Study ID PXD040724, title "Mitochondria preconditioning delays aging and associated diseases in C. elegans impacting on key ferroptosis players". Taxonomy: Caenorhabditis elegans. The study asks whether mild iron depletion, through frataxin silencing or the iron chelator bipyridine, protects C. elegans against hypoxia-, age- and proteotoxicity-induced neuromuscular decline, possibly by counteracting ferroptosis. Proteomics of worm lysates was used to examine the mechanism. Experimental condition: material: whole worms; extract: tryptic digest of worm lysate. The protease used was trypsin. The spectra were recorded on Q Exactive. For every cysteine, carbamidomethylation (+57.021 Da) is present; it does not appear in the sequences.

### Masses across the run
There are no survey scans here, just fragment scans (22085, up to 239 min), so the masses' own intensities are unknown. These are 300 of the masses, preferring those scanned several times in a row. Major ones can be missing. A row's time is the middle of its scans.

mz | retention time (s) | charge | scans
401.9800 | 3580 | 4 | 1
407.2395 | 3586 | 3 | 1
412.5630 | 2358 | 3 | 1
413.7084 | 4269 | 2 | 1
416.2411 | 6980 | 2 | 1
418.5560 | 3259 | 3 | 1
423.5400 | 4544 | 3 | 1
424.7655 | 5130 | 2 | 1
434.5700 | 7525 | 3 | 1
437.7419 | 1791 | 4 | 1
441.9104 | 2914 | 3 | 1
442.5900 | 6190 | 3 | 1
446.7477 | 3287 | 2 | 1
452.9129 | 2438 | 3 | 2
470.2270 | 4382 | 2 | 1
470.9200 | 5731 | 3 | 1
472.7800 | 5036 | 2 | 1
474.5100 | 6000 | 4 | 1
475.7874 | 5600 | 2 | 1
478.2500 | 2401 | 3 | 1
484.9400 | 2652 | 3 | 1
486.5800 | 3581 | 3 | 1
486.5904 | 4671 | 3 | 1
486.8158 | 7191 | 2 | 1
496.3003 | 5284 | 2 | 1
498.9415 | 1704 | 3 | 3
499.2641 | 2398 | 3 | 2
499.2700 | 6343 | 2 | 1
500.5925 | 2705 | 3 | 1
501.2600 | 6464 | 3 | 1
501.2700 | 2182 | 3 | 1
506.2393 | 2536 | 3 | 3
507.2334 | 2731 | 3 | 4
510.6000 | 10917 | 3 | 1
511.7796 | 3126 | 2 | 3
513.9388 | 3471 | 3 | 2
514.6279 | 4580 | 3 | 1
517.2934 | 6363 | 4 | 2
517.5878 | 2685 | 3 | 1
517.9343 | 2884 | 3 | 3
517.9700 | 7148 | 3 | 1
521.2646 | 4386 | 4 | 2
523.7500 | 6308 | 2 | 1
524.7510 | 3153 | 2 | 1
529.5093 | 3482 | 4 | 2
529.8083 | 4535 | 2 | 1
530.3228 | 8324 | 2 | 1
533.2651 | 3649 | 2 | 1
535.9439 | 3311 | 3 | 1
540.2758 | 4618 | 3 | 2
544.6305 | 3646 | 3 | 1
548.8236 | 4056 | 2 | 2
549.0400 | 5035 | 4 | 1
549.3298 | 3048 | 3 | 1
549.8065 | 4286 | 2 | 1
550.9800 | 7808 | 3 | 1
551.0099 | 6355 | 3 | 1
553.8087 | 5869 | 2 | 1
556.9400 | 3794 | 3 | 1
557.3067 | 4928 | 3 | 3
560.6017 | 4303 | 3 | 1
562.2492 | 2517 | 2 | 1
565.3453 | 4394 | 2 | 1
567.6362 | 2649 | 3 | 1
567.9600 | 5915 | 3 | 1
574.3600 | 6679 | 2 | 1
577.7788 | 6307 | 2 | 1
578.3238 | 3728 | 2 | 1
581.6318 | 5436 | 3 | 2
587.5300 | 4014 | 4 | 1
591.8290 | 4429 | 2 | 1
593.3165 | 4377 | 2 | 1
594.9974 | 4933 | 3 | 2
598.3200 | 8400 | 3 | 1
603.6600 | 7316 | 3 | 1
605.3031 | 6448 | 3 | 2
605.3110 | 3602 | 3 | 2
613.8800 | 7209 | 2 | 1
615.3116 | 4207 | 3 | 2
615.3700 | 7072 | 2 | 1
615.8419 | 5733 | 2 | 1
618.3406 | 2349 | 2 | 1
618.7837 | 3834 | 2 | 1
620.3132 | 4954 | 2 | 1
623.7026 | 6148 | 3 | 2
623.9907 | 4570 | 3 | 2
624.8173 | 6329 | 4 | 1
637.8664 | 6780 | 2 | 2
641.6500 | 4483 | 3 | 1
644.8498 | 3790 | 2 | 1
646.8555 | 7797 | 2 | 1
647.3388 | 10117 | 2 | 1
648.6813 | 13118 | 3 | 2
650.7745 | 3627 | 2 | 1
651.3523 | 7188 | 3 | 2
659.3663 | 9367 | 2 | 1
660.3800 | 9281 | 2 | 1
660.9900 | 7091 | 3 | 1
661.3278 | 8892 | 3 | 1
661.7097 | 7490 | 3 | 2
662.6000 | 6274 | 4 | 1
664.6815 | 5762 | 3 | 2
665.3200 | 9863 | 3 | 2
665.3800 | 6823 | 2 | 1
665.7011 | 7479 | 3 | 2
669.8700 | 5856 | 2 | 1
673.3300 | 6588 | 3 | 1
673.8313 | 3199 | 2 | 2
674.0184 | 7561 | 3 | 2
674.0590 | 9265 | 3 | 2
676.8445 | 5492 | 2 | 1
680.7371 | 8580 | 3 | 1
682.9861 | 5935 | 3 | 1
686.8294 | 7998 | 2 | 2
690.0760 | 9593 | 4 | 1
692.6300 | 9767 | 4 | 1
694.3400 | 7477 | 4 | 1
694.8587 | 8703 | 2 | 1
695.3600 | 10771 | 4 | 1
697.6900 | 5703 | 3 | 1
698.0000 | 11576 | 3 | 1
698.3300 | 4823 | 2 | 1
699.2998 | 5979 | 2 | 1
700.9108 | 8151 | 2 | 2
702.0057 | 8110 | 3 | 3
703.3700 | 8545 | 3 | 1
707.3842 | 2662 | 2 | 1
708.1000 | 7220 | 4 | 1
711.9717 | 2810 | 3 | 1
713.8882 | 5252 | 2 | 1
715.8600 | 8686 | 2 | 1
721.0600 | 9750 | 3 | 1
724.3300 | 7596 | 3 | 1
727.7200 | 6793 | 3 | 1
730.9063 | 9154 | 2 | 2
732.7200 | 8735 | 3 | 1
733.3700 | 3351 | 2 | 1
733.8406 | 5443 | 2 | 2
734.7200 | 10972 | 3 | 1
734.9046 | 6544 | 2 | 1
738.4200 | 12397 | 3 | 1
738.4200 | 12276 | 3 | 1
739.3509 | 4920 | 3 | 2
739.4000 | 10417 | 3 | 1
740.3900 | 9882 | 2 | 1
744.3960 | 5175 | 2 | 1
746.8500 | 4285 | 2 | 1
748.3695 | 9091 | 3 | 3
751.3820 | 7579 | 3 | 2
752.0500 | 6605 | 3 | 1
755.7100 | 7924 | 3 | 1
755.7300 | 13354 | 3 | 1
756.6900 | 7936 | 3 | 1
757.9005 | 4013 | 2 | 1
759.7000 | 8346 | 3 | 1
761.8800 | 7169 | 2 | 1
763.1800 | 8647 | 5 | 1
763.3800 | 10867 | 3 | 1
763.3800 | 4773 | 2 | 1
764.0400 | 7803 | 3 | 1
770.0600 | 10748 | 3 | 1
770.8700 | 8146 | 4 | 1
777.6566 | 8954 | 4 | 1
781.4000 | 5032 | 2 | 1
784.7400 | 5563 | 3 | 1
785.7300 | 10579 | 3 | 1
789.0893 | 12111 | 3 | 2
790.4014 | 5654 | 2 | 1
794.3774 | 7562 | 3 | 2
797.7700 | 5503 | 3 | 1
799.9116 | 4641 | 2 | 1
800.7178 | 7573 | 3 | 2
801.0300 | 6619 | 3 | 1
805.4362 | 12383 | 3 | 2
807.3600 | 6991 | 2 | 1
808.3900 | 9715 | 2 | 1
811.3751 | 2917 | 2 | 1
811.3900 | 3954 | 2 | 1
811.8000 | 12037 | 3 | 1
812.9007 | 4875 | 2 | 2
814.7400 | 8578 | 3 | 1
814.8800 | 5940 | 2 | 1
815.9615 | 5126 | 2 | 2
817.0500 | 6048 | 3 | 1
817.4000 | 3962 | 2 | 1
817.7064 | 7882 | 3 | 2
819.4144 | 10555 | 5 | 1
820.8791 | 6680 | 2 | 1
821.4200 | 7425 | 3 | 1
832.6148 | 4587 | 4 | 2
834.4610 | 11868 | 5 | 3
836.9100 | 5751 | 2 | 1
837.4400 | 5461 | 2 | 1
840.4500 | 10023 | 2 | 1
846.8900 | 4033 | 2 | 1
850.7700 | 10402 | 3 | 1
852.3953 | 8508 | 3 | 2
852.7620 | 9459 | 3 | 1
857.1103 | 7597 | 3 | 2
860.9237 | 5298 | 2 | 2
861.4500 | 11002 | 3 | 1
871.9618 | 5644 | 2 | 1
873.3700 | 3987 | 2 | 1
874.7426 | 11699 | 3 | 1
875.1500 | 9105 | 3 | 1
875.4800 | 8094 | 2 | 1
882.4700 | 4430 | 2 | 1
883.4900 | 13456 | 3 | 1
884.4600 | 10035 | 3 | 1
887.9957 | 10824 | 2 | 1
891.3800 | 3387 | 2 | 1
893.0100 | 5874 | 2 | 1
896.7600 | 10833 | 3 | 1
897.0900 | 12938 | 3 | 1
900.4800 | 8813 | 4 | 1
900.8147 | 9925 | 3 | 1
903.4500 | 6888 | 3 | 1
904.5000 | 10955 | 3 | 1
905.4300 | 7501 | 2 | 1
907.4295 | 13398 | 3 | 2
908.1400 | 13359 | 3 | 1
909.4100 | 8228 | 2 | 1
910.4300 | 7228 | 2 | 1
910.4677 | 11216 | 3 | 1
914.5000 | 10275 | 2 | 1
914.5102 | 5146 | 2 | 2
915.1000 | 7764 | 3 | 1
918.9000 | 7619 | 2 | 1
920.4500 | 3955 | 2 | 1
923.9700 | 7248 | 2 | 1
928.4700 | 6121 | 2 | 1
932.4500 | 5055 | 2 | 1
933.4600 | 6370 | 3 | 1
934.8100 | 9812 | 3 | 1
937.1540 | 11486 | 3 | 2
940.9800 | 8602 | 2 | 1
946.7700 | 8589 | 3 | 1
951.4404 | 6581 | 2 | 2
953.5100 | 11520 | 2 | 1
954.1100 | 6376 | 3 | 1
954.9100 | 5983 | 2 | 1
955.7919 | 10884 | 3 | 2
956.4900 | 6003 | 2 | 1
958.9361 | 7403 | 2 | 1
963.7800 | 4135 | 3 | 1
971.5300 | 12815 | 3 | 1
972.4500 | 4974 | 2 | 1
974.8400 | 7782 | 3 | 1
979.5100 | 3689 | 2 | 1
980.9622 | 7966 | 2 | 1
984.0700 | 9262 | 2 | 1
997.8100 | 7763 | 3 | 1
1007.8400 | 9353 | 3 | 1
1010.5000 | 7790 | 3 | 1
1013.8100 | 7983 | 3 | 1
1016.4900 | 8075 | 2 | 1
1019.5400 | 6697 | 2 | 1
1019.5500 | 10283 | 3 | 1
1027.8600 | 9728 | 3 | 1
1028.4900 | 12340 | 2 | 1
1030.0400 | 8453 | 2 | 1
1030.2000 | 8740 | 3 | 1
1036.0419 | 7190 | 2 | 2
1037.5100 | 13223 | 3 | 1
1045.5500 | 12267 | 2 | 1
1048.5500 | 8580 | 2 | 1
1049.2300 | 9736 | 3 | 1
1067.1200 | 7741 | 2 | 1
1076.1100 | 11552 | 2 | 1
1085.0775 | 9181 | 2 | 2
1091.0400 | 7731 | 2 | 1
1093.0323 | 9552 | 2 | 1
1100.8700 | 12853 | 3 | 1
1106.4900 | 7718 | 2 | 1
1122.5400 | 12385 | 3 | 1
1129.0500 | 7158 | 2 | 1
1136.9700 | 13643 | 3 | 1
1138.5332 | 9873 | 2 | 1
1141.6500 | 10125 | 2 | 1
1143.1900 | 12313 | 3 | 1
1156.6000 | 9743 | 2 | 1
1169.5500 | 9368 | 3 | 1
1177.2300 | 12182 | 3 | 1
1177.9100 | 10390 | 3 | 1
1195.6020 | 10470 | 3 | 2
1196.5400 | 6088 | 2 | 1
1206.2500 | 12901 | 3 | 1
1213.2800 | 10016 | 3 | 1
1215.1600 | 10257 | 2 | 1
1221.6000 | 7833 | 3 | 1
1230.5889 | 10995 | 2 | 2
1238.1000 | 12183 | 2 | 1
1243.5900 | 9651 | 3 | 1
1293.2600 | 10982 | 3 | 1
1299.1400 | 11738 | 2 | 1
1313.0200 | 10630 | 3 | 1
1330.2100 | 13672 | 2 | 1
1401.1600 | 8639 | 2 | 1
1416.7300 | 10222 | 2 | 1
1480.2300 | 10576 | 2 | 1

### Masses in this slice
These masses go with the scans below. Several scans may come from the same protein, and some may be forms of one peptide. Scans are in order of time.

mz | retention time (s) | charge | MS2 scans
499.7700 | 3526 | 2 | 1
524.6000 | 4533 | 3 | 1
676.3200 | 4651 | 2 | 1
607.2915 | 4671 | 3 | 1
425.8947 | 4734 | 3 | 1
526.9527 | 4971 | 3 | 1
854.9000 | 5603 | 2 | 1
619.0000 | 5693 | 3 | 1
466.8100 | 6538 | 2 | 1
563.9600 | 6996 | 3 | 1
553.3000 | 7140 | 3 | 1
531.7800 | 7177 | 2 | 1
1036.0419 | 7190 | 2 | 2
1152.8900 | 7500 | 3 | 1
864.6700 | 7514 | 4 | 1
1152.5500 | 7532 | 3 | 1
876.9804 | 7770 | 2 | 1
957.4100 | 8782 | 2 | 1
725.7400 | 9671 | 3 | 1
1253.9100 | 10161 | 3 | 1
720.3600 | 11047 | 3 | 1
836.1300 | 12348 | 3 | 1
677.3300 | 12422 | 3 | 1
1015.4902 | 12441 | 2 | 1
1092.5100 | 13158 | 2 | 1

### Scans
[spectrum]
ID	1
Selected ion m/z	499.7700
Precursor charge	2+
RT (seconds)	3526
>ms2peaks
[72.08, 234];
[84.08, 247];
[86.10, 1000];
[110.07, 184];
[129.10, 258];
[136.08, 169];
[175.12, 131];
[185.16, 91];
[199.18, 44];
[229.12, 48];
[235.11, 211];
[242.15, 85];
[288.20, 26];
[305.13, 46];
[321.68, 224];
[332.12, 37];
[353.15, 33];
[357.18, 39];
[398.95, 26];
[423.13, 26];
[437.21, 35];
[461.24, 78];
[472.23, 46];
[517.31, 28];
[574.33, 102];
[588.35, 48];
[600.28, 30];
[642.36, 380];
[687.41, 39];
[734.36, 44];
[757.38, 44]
Fragment assignments: imm. L/I = 86.10 | y1 = 175.12 | int. LD = 229.12 | b3 = 242.15 | y2 = 288.20 | y5++ = 321.68 | b4 = 357.18 | y5 = 642.36 | y6 = 757.38
Shortlist:
- AGLDPEQLR, 99%
From: Alpha-actinin, sarcomeric (atn-1, Q23158)

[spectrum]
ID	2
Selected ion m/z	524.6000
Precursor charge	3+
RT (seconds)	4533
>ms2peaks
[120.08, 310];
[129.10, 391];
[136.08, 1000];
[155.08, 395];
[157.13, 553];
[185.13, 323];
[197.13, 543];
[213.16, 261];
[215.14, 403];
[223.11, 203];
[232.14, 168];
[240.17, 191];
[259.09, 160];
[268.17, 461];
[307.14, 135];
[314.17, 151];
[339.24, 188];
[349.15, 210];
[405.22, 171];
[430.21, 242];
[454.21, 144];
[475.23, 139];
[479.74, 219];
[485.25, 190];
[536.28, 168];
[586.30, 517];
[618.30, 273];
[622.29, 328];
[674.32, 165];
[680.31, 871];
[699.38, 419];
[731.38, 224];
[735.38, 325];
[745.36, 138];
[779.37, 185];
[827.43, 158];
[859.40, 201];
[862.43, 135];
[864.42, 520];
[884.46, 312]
Fragment assignments: imm. F = 120.08 | y1-H2O = 129.10 | a2 = 215.14 | y3-NH3 = 405.22 | y7++ = 430.21 | y8++ = 479.74 | y9++ = 536.28 | y5 = 674.32 | y6 = 745.36 | y7 = 859.40
Shortlist:
- EIEELVNAHDQFK, 90%
From: Alpha-actinin, sarcomeric (atn-1, Q23158)
Probable co-eluting peptide: GPIVPEFCK (2+, m/z 523.77): b2 = 155.08 | b3 = 268.17 | y2 = 307.14 | y3 = 454.21 | y5 = 680.31 | y6 = 779.37

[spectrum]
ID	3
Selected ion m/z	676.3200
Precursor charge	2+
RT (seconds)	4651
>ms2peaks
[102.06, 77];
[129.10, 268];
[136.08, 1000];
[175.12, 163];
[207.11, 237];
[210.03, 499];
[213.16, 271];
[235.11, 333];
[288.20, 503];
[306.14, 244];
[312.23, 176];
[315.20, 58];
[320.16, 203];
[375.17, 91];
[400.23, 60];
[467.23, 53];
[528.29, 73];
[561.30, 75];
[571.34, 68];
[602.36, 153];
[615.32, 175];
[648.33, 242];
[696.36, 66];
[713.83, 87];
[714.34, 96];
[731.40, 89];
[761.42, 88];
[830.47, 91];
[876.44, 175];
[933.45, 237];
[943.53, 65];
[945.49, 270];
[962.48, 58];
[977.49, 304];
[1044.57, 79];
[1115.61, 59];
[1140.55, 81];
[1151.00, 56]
Fragment assignments: imm. Y = 136.08 | y1 = 175.12 | y2 = 288.20 | b3 = 375.17 | y5 = 561.30 | y6 = 648.33 | y7 = 761.42 | y8 = 876.44 | y9 = 977.49 | y10 = 1140.55
Shortlist:
- NPYTDLSASDIR, 90%
From: Alpha-actinin, sarcomeric (atn-1, Q23158)

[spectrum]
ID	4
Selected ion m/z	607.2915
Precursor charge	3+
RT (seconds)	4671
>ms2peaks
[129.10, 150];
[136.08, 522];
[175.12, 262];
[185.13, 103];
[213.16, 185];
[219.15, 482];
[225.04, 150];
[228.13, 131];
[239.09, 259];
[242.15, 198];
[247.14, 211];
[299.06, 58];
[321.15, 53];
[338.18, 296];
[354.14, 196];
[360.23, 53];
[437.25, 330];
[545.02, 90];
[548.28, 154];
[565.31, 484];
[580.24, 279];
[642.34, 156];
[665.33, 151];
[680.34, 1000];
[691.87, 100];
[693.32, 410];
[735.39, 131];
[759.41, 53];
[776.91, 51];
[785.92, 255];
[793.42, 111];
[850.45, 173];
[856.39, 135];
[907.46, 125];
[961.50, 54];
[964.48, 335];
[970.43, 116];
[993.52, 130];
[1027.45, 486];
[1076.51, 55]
Fragment assignments: imm. Y = 136.08 | y1 = 175.12 | int. QV = 228.13 | y2-NH3 = 321.15 | y2 = 338.18 | b3 = 354.14 | y3 = 437.25 | y4-NH3 = 548.28 | y4 = 565.31 | b5 = 580.24 | a6 = 665.33 | y5 = 680.34 | b6 = 693.32 | y6 = 793.42 | y7 = 850.45 | b7 = 856.39 | y8 = 907.46 | y9 = 964.48 | b9 = 970.43 | b10 = 1027.45
Shortlist:
- SEHPEIYGGGLDQVYR, 99%
From: Putative carbonic anhydrase 3 (cah-3, Q27504)

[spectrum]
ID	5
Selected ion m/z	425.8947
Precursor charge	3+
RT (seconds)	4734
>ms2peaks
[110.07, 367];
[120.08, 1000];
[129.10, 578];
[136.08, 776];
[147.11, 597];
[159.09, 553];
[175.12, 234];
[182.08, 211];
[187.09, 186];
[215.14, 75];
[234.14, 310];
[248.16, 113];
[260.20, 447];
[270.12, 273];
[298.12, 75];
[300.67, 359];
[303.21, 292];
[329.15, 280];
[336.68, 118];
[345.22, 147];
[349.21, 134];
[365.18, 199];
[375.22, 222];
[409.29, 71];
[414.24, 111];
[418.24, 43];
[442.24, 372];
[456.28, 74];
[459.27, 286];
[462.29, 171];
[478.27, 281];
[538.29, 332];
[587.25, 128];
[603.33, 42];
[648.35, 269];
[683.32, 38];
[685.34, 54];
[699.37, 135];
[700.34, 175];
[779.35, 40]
Fragment assignments: y1-H2O = 129.10 | y1 = 147.11 | imm. W = 159.09 | y2 = 248.16 | b3 = 329.15 | y3 = 349.21 | a4 = 414.24 | b4 = 442.24 | y4 = 462.29 | y6 = 648.35 | b6 = 685.34
Shortlist:
- GRDLWGELTTK, 99%
From: Argonaute protein wago-1 (wago-1, Q21770)

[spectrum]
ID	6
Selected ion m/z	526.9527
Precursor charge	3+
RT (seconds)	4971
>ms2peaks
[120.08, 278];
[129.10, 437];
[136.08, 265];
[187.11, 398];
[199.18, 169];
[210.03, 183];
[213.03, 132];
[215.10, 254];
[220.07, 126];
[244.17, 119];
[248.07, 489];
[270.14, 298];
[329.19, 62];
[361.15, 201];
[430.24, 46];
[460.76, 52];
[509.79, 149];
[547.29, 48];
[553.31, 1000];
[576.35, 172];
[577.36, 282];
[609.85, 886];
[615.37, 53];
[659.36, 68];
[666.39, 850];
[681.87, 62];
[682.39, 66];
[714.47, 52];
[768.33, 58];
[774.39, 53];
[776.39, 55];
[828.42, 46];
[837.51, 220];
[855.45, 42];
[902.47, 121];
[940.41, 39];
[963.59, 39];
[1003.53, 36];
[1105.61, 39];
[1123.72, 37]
Fragment assignments: imm. Y = 136.08 | int. SV = 187.11 | a2 = 220.07 | b2 = 248.07 | y3 = 329.19 | b3 = 361.15 | y9++ = 509.79 | y10++ = 553.31 | y11++ = 609.85 | y12++ = 666.39 | y6-NH3 = 682.39 | y10 = 1105.61
Shortlist:
- SCLISVGYTIRPGR, 90%
From: Alpha-actinin, sarcomeric (atn-1, Q23158)

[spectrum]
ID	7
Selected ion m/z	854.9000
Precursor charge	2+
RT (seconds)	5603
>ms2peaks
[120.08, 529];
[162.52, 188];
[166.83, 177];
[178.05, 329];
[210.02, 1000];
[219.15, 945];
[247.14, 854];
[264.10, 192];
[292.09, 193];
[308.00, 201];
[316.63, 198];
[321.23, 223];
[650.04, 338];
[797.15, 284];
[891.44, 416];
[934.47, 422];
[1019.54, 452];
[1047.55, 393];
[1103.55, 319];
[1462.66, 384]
Fragment assignments: imm. F = 120.08 | a2 = 219.15 | b2 = 247.14 | b8 = 934.47 | b9 = 1047.55 | b13 = 1462.66
Shortlist:
- VFSTVDREIGDNEDI, 90%
From: Cystatin domain-containing protein (C39B5.5, C2BR91)

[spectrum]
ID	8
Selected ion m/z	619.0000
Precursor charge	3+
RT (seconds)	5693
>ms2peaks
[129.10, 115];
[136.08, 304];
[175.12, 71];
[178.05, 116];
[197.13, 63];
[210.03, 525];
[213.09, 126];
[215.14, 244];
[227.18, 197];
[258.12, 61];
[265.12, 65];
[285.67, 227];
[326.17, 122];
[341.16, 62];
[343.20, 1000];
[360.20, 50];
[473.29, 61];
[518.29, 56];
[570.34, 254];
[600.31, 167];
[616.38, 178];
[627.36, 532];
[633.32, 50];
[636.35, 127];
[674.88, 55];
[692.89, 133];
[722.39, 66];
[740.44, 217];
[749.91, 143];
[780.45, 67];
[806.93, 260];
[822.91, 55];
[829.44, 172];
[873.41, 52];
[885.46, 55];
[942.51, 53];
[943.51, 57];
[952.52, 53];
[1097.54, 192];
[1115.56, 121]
Fragment assignments: imm. Y = 136.08 | y1 = 175.12 | int. PD = 213.09 | a2 = 215.14 | y5++ = 285.67 | int. PDI = 326.17 | y3 = 360.20 | y4 = 473.29 | y5 = 570.34 | y6 = 627.36 | y11++ = 636.35 | y12++ = 692.89 | b6-H2O = 722.39 | y7 = 740.44 | y13++ = 749.91 | y14++ = 806.93 | b7-H2O = 885.46 | y9 = 952.52 | b9-H2O = 1097.54 | b9 = 1115.56
Shortlist:
- ELNNLRYPDIGPINAR, 99%
From: Alpha-actinin, sarcomeric (atn-1, Q23158)

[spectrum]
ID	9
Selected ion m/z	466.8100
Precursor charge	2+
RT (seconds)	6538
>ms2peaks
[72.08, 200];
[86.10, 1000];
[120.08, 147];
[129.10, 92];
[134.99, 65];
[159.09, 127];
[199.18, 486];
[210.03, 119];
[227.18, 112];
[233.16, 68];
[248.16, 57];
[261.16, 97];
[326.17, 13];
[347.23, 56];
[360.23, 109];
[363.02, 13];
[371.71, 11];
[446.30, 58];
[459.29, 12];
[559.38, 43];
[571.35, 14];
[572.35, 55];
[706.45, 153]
Fragment assignments: imm. V = 72.08 | imm. L/I = 86.10 | imm. F = 120.08 | y1-H2O = 129.10 | a2 = 199.18 | b2 = 227.18 | int. IF-CO = 233.16 | y2 = 248.16 | int. IF = 261.16 | y3 = 347.23 | int. FIV = 360.23 | y4 = 446.30 | y5 = 559.38 | y6 = 706.45
Shortlist:
- LIFIVVTK, 99%
From: Argonaute protein wago-1 (wago-1, Q21770)

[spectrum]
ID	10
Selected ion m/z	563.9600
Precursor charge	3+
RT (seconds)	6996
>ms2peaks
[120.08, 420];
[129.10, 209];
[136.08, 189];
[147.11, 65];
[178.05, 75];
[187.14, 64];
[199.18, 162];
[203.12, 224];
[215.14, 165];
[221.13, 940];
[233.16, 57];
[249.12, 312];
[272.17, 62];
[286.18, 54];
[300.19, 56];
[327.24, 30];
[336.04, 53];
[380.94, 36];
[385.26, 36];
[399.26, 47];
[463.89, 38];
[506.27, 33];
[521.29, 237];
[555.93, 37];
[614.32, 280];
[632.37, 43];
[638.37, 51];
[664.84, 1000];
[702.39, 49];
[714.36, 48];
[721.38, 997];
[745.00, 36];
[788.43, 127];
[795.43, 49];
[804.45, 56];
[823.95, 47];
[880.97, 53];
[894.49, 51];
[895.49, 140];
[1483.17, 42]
Fragment assignments: imm. F = 120.08 | int. IT-CO = 187.14 | int. IT = 215.14 | a2 = 221.13 | b2 = 249.12 | y2 = 272.17 | int. ITA = 286.18 | y3 = 385.26 | y8++ = 521.29 | y10++ = 614.32 | y11++ = 664.84 | y12++ = 721.38 | y7-NH3 = 895.49
Shortlist:
- TFITADELERELPR, 90%
From: Alpha-actinin, sarcomeric (atn-1, Q23158)

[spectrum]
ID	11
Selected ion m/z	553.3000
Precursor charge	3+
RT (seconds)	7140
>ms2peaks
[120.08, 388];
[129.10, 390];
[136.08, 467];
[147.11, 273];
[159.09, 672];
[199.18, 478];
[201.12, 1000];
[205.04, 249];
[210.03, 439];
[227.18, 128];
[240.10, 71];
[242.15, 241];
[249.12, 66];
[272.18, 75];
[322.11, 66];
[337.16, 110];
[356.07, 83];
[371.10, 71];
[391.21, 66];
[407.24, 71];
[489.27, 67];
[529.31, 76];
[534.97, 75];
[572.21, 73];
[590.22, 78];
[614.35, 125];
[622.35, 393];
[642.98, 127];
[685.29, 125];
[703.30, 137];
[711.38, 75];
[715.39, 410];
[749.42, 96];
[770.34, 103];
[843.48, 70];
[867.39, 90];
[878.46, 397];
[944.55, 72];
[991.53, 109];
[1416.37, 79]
Fragment assignments: y1-H2O = 129.10 | y1 = 147.11 | imm. W = 159.09 | a2 = 201.12 | y10++ = 529.31 | y6 = 614.35 | y12++ = 622.35 | y13++ = 715.39 | y8 = 843.48 | y9 = 944.55
Shortlist:
- DLWGELTTKGPIEAK, 99%
From: Argonaute protein wago-1 (wago-1, Q21770)

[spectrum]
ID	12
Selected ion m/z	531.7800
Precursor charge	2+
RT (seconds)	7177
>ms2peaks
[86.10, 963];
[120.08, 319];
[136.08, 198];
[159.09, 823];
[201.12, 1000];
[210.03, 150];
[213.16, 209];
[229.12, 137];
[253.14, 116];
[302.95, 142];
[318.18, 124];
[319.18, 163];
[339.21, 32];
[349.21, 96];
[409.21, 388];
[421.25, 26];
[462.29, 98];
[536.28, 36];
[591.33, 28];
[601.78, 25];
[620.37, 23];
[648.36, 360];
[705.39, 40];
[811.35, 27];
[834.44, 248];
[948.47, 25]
Relative to scan 5, this peptide measures about 213.12 Da lighter. Recurring here: that scan's y3, y4 and y6. Shifted by that mass: that scan's b4 to 229.12 (b2 here).
Fragment assignments: imm. L/I = 86.10 | imm. W = 159.09 | a2 = 201.12 | b2 = 229.12 | y3 = 349.21 | y7-NH3++ = 409.21 | y4 = 462.29 | y5 = 591.33 | y6 = 648.36 | y7 = 834.44
Shortlist:
- DLWGELTTK, 99%
From: Argonaute protein wago-1 (wago-1, Q21770)

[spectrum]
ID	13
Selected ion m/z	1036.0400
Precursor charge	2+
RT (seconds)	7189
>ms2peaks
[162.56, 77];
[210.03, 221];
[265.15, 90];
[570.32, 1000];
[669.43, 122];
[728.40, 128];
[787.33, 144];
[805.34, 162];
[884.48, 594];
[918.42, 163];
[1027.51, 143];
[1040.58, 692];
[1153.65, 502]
Fragment assignments: y6 = 570.32 | y8 = 728.40 | b7-H2O = 787.33 | b7 = 805.34 | y10 = 884.48 | b8 = 918.42 | parent-NH3++ = 1027.51 | y12 = 1040.58 | y13 = 1153.65
Shortlist:
- SMTDEQLIIGVGVSAPPAGTK, 90%
From: Argonaute protein wago-1 (wago-1, Q21770)

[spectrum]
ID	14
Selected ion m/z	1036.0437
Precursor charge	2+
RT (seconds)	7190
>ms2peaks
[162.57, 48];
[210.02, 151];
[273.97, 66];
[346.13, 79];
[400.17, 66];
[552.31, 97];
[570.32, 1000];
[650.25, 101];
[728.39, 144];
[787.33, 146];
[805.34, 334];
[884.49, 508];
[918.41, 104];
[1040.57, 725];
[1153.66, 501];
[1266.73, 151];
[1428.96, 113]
The same precursor as scan 13 and at about the same time. The peaks in common include that scan's b7, b8, y6, y8, y10, y12 and y13.
Fragment assignments: int. TDE = 346.13 | y6-H2O = 552.31 | y6 = 570.32 | y8 = 728.39 | b7-H2O = 787.33 | b7 = 805.34 | y10 = 884.49 | b8 = 918.41 | y12 = 1040.57 | y13 = 1153.66 | y14 = 1266.73
Shortlist:
- SMTDEQLIIGVGVSAPPAGTK, 90%
From: Argonaute protein wago-1 (wago-1, Q21770)

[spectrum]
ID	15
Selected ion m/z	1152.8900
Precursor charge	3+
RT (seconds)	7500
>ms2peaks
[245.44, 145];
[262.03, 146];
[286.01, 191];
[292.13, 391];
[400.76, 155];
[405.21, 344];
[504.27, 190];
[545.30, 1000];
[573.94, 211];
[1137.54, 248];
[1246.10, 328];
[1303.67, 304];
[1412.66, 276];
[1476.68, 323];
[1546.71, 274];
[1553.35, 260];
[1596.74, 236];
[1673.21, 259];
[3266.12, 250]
Fragment assignments: b3 = 292.13 | b4 = 405.21 | b5 = 504.27 | y5 = 545.30 | y12 = 1303.67 | y26++ = 1476.68 | y14 = 1546.71 | b14 = 1596.74
Shortlist:
- GYALVEYETQKEANEAIDQSNDTDLLGQNVK picked at isotope +1, 55%
From: RNA-binding protein rnp-4 (rnp-4, Q21832), if the peptide is right

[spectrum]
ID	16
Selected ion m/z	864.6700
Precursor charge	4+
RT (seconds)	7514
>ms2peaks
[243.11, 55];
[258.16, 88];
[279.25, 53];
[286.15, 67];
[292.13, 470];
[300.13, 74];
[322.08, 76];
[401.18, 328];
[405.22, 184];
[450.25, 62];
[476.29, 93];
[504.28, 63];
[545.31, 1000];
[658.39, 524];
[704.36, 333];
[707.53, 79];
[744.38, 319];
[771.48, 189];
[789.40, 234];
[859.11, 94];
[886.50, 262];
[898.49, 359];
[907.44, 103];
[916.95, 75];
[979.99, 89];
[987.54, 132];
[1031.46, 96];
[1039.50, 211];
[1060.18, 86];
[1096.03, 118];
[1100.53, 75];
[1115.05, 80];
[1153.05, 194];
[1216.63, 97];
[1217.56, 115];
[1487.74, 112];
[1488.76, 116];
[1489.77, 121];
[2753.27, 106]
Fragment assignments: int. QN = 243.11 | b3 = 292.13 | int. GQN = 300.13 | b4 = 405.22 | a5 = 476.29 | b5 = 504.28 | y5 = 545.31 | y6 = 658.39 | y7 = 771.48 | y8 = 886.50 | y9 = 987.54 | y11 = 1216.63
Shortlist:
- GYALVEYETQKEANEAIDQSNDTDLLGQNVK, 90%
From: RNA-binding protein rnp-4 (rnp-4, Q21832)

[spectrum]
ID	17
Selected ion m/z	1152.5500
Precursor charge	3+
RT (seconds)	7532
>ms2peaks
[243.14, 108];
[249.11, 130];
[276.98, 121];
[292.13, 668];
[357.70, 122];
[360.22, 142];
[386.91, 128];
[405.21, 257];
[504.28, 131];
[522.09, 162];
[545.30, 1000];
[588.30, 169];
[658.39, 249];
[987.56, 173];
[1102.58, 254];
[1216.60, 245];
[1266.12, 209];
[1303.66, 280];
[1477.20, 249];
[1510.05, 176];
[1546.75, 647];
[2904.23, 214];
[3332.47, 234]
The same neutral mass as scan 16, in a different charge state and at about the same time. Shared peaks include scan 16's b3, b4, b5, y5, y6 and y9.
Fragment assignments: b3 = 292.13 | y3 = 360.22 | b4 = 405.21 | b5 = 504.28 | y5 = 545.30 | y6 = 658.39 | y9 = 987.56 | y10 = 1102.58 | y11 = 1216.60 | y23++ = 1266.12 | y12 = 1303.66 | y14 = 1546.75
Shortlist:
- GYALVEYETQKEANEAIDQSNDTDLLGQNVK, 90%
From: RNA-binding protein rnp-4 (rnp-4, Q21832)

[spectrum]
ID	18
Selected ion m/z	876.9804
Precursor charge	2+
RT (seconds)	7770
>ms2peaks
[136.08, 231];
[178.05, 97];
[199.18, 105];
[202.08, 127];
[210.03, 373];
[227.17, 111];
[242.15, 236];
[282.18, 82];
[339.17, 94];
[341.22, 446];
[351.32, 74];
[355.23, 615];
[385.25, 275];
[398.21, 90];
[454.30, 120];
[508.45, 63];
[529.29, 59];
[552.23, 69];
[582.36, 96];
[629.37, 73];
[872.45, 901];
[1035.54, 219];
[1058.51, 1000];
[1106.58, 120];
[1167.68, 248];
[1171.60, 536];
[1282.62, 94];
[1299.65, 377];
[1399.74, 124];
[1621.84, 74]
Fragment assignments: a2 = 199.18 | b2 = 227.17 | int. LQ = 242.15 | int. LQV = 341.22 | b3 = 355.23 | y3 = 385.25 | b4 = 454.30 | b5 = 582.36 | y7 = 872.45 | y9 = 1058.51 | y10 = 1171.60 | y11-NH3 = 1282.62 | y11 = 1299.65 | y14-H2O = 1621.84
Shortlist:
- ILQVQLGEPMCVPIR, 99%
From: Piwi-like protein 1 (prg-1, P90786)

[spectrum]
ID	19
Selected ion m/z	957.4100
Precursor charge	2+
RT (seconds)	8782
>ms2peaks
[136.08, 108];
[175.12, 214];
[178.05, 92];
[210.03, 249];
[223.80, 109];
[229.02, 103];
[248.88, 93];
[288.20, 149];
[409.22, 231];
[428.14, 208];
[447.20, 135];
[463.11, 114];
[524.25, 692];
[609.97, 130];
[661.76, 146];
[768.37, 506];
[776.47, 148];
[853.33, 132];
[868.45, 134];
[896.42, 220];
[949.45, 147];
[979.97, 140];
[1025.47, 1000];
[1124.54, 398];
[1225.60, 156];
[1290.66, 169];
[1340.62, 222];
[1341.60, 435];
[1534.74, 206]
Fragment assignments: y1 = 175.12 | y3 = 409.22 | b4-H2O = 428.14 | y4 = 524.25 | y6 = 768.37 | y7 = 896.42 | y8 = 1025.47 | y9 = 1124.54 | y11 = 1340.62
Shortlist:
- ENSDQDTVEQMIDSFR, 99%
From: Alpha-actinin, sarcomeric (atn-1, Q23158)

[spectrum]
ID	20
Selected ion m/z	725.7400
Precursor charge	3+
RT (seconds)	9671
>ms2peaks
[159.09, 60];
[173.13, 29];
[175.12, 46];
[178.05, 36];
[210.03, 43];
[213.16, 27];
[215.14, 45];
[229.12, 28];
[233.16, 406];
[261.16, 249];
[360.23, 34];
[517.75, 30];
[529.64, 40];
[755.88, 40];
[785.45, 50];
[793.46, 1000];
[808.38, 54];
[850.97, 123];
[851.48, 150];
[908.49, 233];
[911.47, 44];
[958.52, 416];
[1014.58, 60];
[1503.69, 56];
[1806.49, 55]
Fragment assignments: y1 = 175.12 | int. LV = 213.16 | int. TI = 215.14 | a2 = 233.16 | b2 = 261.16 | b3 = 360.23 | y13++ = 793.46 | y14++ = 850.97 | y14++ isotope = 851.48 | y15++ = 908.49 | y17++ = 1014.58
Shortlist:
- FLVDDPQTINIFNTIIRR, 90%
From: Piwi-like protein 1 (prg-1, P90786)

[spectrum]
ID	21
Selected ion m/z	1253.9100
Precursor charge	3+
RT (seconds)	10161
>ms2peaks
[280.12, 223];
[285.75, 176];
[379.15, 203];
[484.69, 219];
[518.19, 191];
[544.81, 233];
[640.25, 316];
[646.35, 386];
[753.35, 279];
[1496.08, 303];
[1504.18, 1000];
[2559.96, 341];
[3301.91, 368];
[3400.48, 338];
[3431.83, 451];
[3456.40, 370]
Fragment assignments: a2 = 280.12 | b3 = 379.15 | b5 = 640.25 | y6 = 646.35 | b6 = 753.35 | y25++ = 1504.18
Shortlist:
- CFANFIPIEMTQSDYSIYQ(deam)YHVEFEPTVDSK, 20%
- CFANFIPIEMTQ(deam)SDYSIYQYHVEFEPTVDSK, 20%
- CFANFIPIEMTQSDYSIYQYHVEFEPTVDSK picked at isotope +1, 15%
Deamidation and a 13C precursor both add about 1 Da.
From: Piwi-like protein 1 (prg-1, P90786), if the peptide is right

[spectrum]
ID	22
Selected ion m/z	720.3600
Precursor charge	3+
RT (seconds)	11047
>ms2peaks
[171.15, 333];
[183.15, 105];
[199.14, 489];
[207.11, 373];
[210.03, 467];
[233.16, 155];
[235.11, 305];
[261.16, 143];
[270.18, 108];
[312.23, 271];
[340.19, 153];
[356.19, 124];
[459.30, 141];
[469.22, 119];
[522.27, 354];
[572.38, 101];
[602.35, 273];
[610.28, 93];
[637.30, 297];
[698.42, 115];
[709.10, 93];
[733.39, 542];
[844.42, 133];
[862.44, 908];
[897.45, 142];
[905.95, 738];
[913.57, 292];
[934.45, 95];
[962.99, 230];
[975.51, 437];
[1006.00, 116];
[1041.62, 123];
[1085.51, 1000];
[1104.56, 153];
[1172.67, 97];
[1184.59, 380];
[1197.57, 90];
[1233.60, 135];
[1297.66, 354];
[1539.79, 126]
Fragment assignments: a2 = 207.11 | b2 = 235.11 | int. LVG = 270.18 | int. NQL = 356.19 | y4 = 522.27 | y5 = 637.30 | y7 = 897.45 | y16++ = 905.95 | y18++ = 1006.00 | y9 = 1085.51 | y10 = 1184.59 | y11 = 1297.66 | y13 = 1539.79
Shortlist:
- FSIGDVNQLVGMFIDSCKK picked at isotope +1, 99%
From: Argonaute protein wago-1 (wago-1, Q21770)

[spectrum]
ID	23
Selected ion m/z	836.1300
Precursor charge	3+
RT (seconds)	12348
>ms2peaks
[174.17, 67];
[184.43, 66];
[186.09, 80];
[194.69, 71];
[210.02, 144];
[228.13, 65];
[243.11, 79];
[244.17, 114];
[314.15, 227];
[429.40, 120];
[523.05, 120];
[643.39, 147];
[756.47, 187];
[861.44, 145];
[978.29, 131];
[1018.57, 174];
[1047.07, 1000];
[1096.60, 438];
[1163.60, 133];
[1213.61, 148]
Fragment assignments: b2 = 186.09 | int. NQ = 243.11 | b3 = 314.15 | y7 = 643.39 | y8 = 756.47 | y18++ = 1018.57 | y19++ = 1047.07 | y20++ = 1096.60
Shortlist:
- ANQVGPWLERELEQVLAIGLGGR picked at isotope +1, 90%
From: Alpha-actinin, sarcomeric (atn-1, Q23158)

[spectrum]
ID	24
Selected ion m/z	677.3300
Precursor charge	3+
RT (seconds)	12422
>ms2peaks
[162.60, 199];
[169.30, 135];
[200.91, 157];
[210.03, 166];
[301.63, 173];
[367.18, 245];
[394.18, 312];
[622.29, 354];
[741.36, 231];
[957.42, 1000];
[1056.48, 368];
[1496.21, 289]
Fragment assignments: y3 = 394.18 | y5 = 622.29 | y8 = 957.42 | y9 = 1056.48
Shortlist:
- FSIGDVNQLVGMFIDSCK, 60%
From: Argonaute protein wago-1 (wago-1, Q21770), if the peptide is right

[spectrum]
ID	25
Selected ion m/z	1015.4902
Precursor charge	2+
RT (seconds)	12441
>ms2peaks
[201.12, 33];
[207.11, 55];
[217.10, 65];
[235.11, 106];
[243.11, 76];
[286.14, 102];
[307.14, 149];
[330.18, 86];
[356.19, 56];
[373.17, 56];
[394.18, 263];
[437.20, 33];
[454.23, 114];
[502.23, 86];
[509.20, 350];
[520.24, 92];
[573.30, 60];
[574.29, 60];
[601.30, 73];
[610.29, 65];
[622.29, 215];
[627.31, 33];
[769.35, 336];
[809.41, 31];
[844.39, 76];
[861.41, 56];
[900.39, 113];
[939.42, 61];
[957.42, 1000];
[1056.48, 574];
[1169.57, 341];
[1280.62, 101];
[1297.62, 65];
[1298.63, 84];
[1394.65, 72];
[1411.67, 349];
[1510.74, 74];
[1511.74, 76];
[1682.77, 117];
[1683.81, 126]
Fragment assignments: int. SI = 201.12 | a2 = 207.11 | b2-H2O = 217.10 | b2 = 235.11 | int. NQ = 243.11 | int. IGD = 286.14 | y2 = 307.14 | b3-H2O = 330.18 | int. NQL = 356.19 | int. SIGD = 373.17 | y3 = 394.18 | b5-H2O = 502.23 | y4 = 509.20 | b5 = 520.24 | b6-H2O = 601.30 | y5 = 622.29 | y6 = 769.35 | b8 = 861.41 | y7 = 900.39 | y8 = 957.42 | y9 = 1056.48 | y10 = 1169.57 | y11 = 1297.62 | y11 isotope = 1298.63 | y12-NH3 = 1394.65 | y12 = 1411.67 | y13 = 1510.74 | y13 isotope = 1511.74 | y15 = 1682.77
Shortlist:
- FSIGDVNQLVGMFIDSCK, 99%
From: Argonaute protein wago-1 (wago-1, Q21770)

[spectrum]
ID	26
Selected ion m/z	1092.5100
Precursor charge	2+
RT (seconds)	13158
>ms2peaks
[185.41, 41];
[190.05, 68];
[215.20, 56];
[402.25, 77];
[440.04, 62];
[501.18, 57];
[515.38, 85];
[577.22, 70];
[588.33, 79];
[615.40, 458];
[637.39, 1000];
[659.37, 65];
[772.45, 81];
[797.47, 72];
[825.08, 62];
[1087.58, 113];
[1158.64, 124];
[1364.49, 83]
Fragment assignments: y3 = 402.25 | y4 = 588.33 | y5 = 659.37 | y6 = 772.45 | y9 = 1087.58 | y10 = 1158.64
Shortlist:
- MMEDYENLASDLLAWINR, 90%
From: Alpha-actinin, sarcomeric (atn-1, Q23158)

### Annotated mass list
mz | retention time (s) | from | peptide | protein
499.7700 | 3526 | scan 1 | AGLDPEQLR | atn-1
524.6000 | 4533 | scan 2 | EIEELVNAHDQFK | atn-1
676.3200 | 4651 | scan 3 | NPYTDLSASDIR | atn-1
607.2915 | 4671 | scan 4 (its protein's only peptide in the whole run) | SEHPEIYGGGLDQVYR | cah-3 (rests on one peptide)
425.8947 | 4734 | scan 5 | GRDLWGELTTK | wago-1
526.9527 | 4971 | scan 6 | SCLISVGYTIRPGR | atn-1
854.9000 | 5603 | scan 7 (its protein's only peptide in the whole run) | VFSTVDREIGDNEDI | C39B5.5 (rests on one peptide)
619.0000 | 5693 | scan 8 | ELNNLRYPDIGPINAR | atn-1
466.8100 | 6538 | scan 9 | LIFIVVTK | wago-1
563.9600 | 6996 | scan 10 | TFITADELERELPR | atn-1
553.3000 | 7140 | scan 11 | DLWGELTTKGPIEAK | wago-1
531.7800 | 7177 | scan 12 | DLWGELTTK | wago-1
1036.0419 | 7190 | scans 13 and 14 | SMTDEQLIIGVGVSAPPAGTK | wago-1
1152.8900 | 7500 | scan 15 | GYALVEYETQKEANEAIDQSNDTDLLGQNVK picked at isotope +1 (uncertain) | rnp-4, if the peptide is right
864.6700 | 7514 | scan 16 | GYALVEYETQKEANEAIDQSNDTDLLGQNVK | rnp-4
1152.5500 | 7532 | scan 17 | GYALVEYETQKEANEAIDQSNDTDLLGQNVK | rnp-4
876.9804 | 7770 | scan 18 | ILQVQLGEPMCVPIR | prg-1
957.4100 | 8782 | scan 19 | ENSDQDTVEQMIDSFR | atn-1
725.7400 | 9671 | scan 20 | FLVDDPQTINIFNTIIRR | prg-1
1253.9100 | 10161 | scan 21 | CFANFIPIEMTQSDYSIYQ(deam)YHVEFEPTVDSK (only a guess) | prg-1, if the peptide is right
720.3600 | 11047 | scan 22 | FSIGDVNQLVGMFIDSCKK picked at isotope +1 | wago-1
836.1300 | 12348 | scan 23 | ANQVGPWLERELEQVLAIGLGGR picked at isotope +1 | atn-1
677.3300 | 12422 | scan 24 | FSIGDVNQLVGMFIDSCK (uncertain) | wago-1, if the peptide is right
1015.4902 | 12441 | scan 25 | FSIGDVNQLVGMFIDSCK | wago-1
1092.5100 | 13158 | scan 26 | MMEDYENLASDLLAWINR | atn-1

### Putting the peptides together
- Scans 1, 2, 3, 6, 8, 10, 19, 23 and 26: 9 peptides of Alpha-actinin, sarcomeric (atn-1, Q23158). These scans cover residues 306-323, 491-506, 574-586, 622-633, 671-693, 795-817, 850-865 and 872-885 of its 920 residues.
- Scans 5, 9, 11, 12, 13, 14, 22 and 25: 7 peptides of Argonaute protein wago-1 (wago-1, Q21770). These scans cover residues 546-564, 668-688, 789-796 and 901-917 of its 945 residues. Scan 24 may belong here too.
- Scans 18 and 20: 2 peptides of Piwi-like protein 1 (prg-1, P90786). These scans cover residues 142-159 and 460-474 of its 824 residues. Scan 21 may belong here too.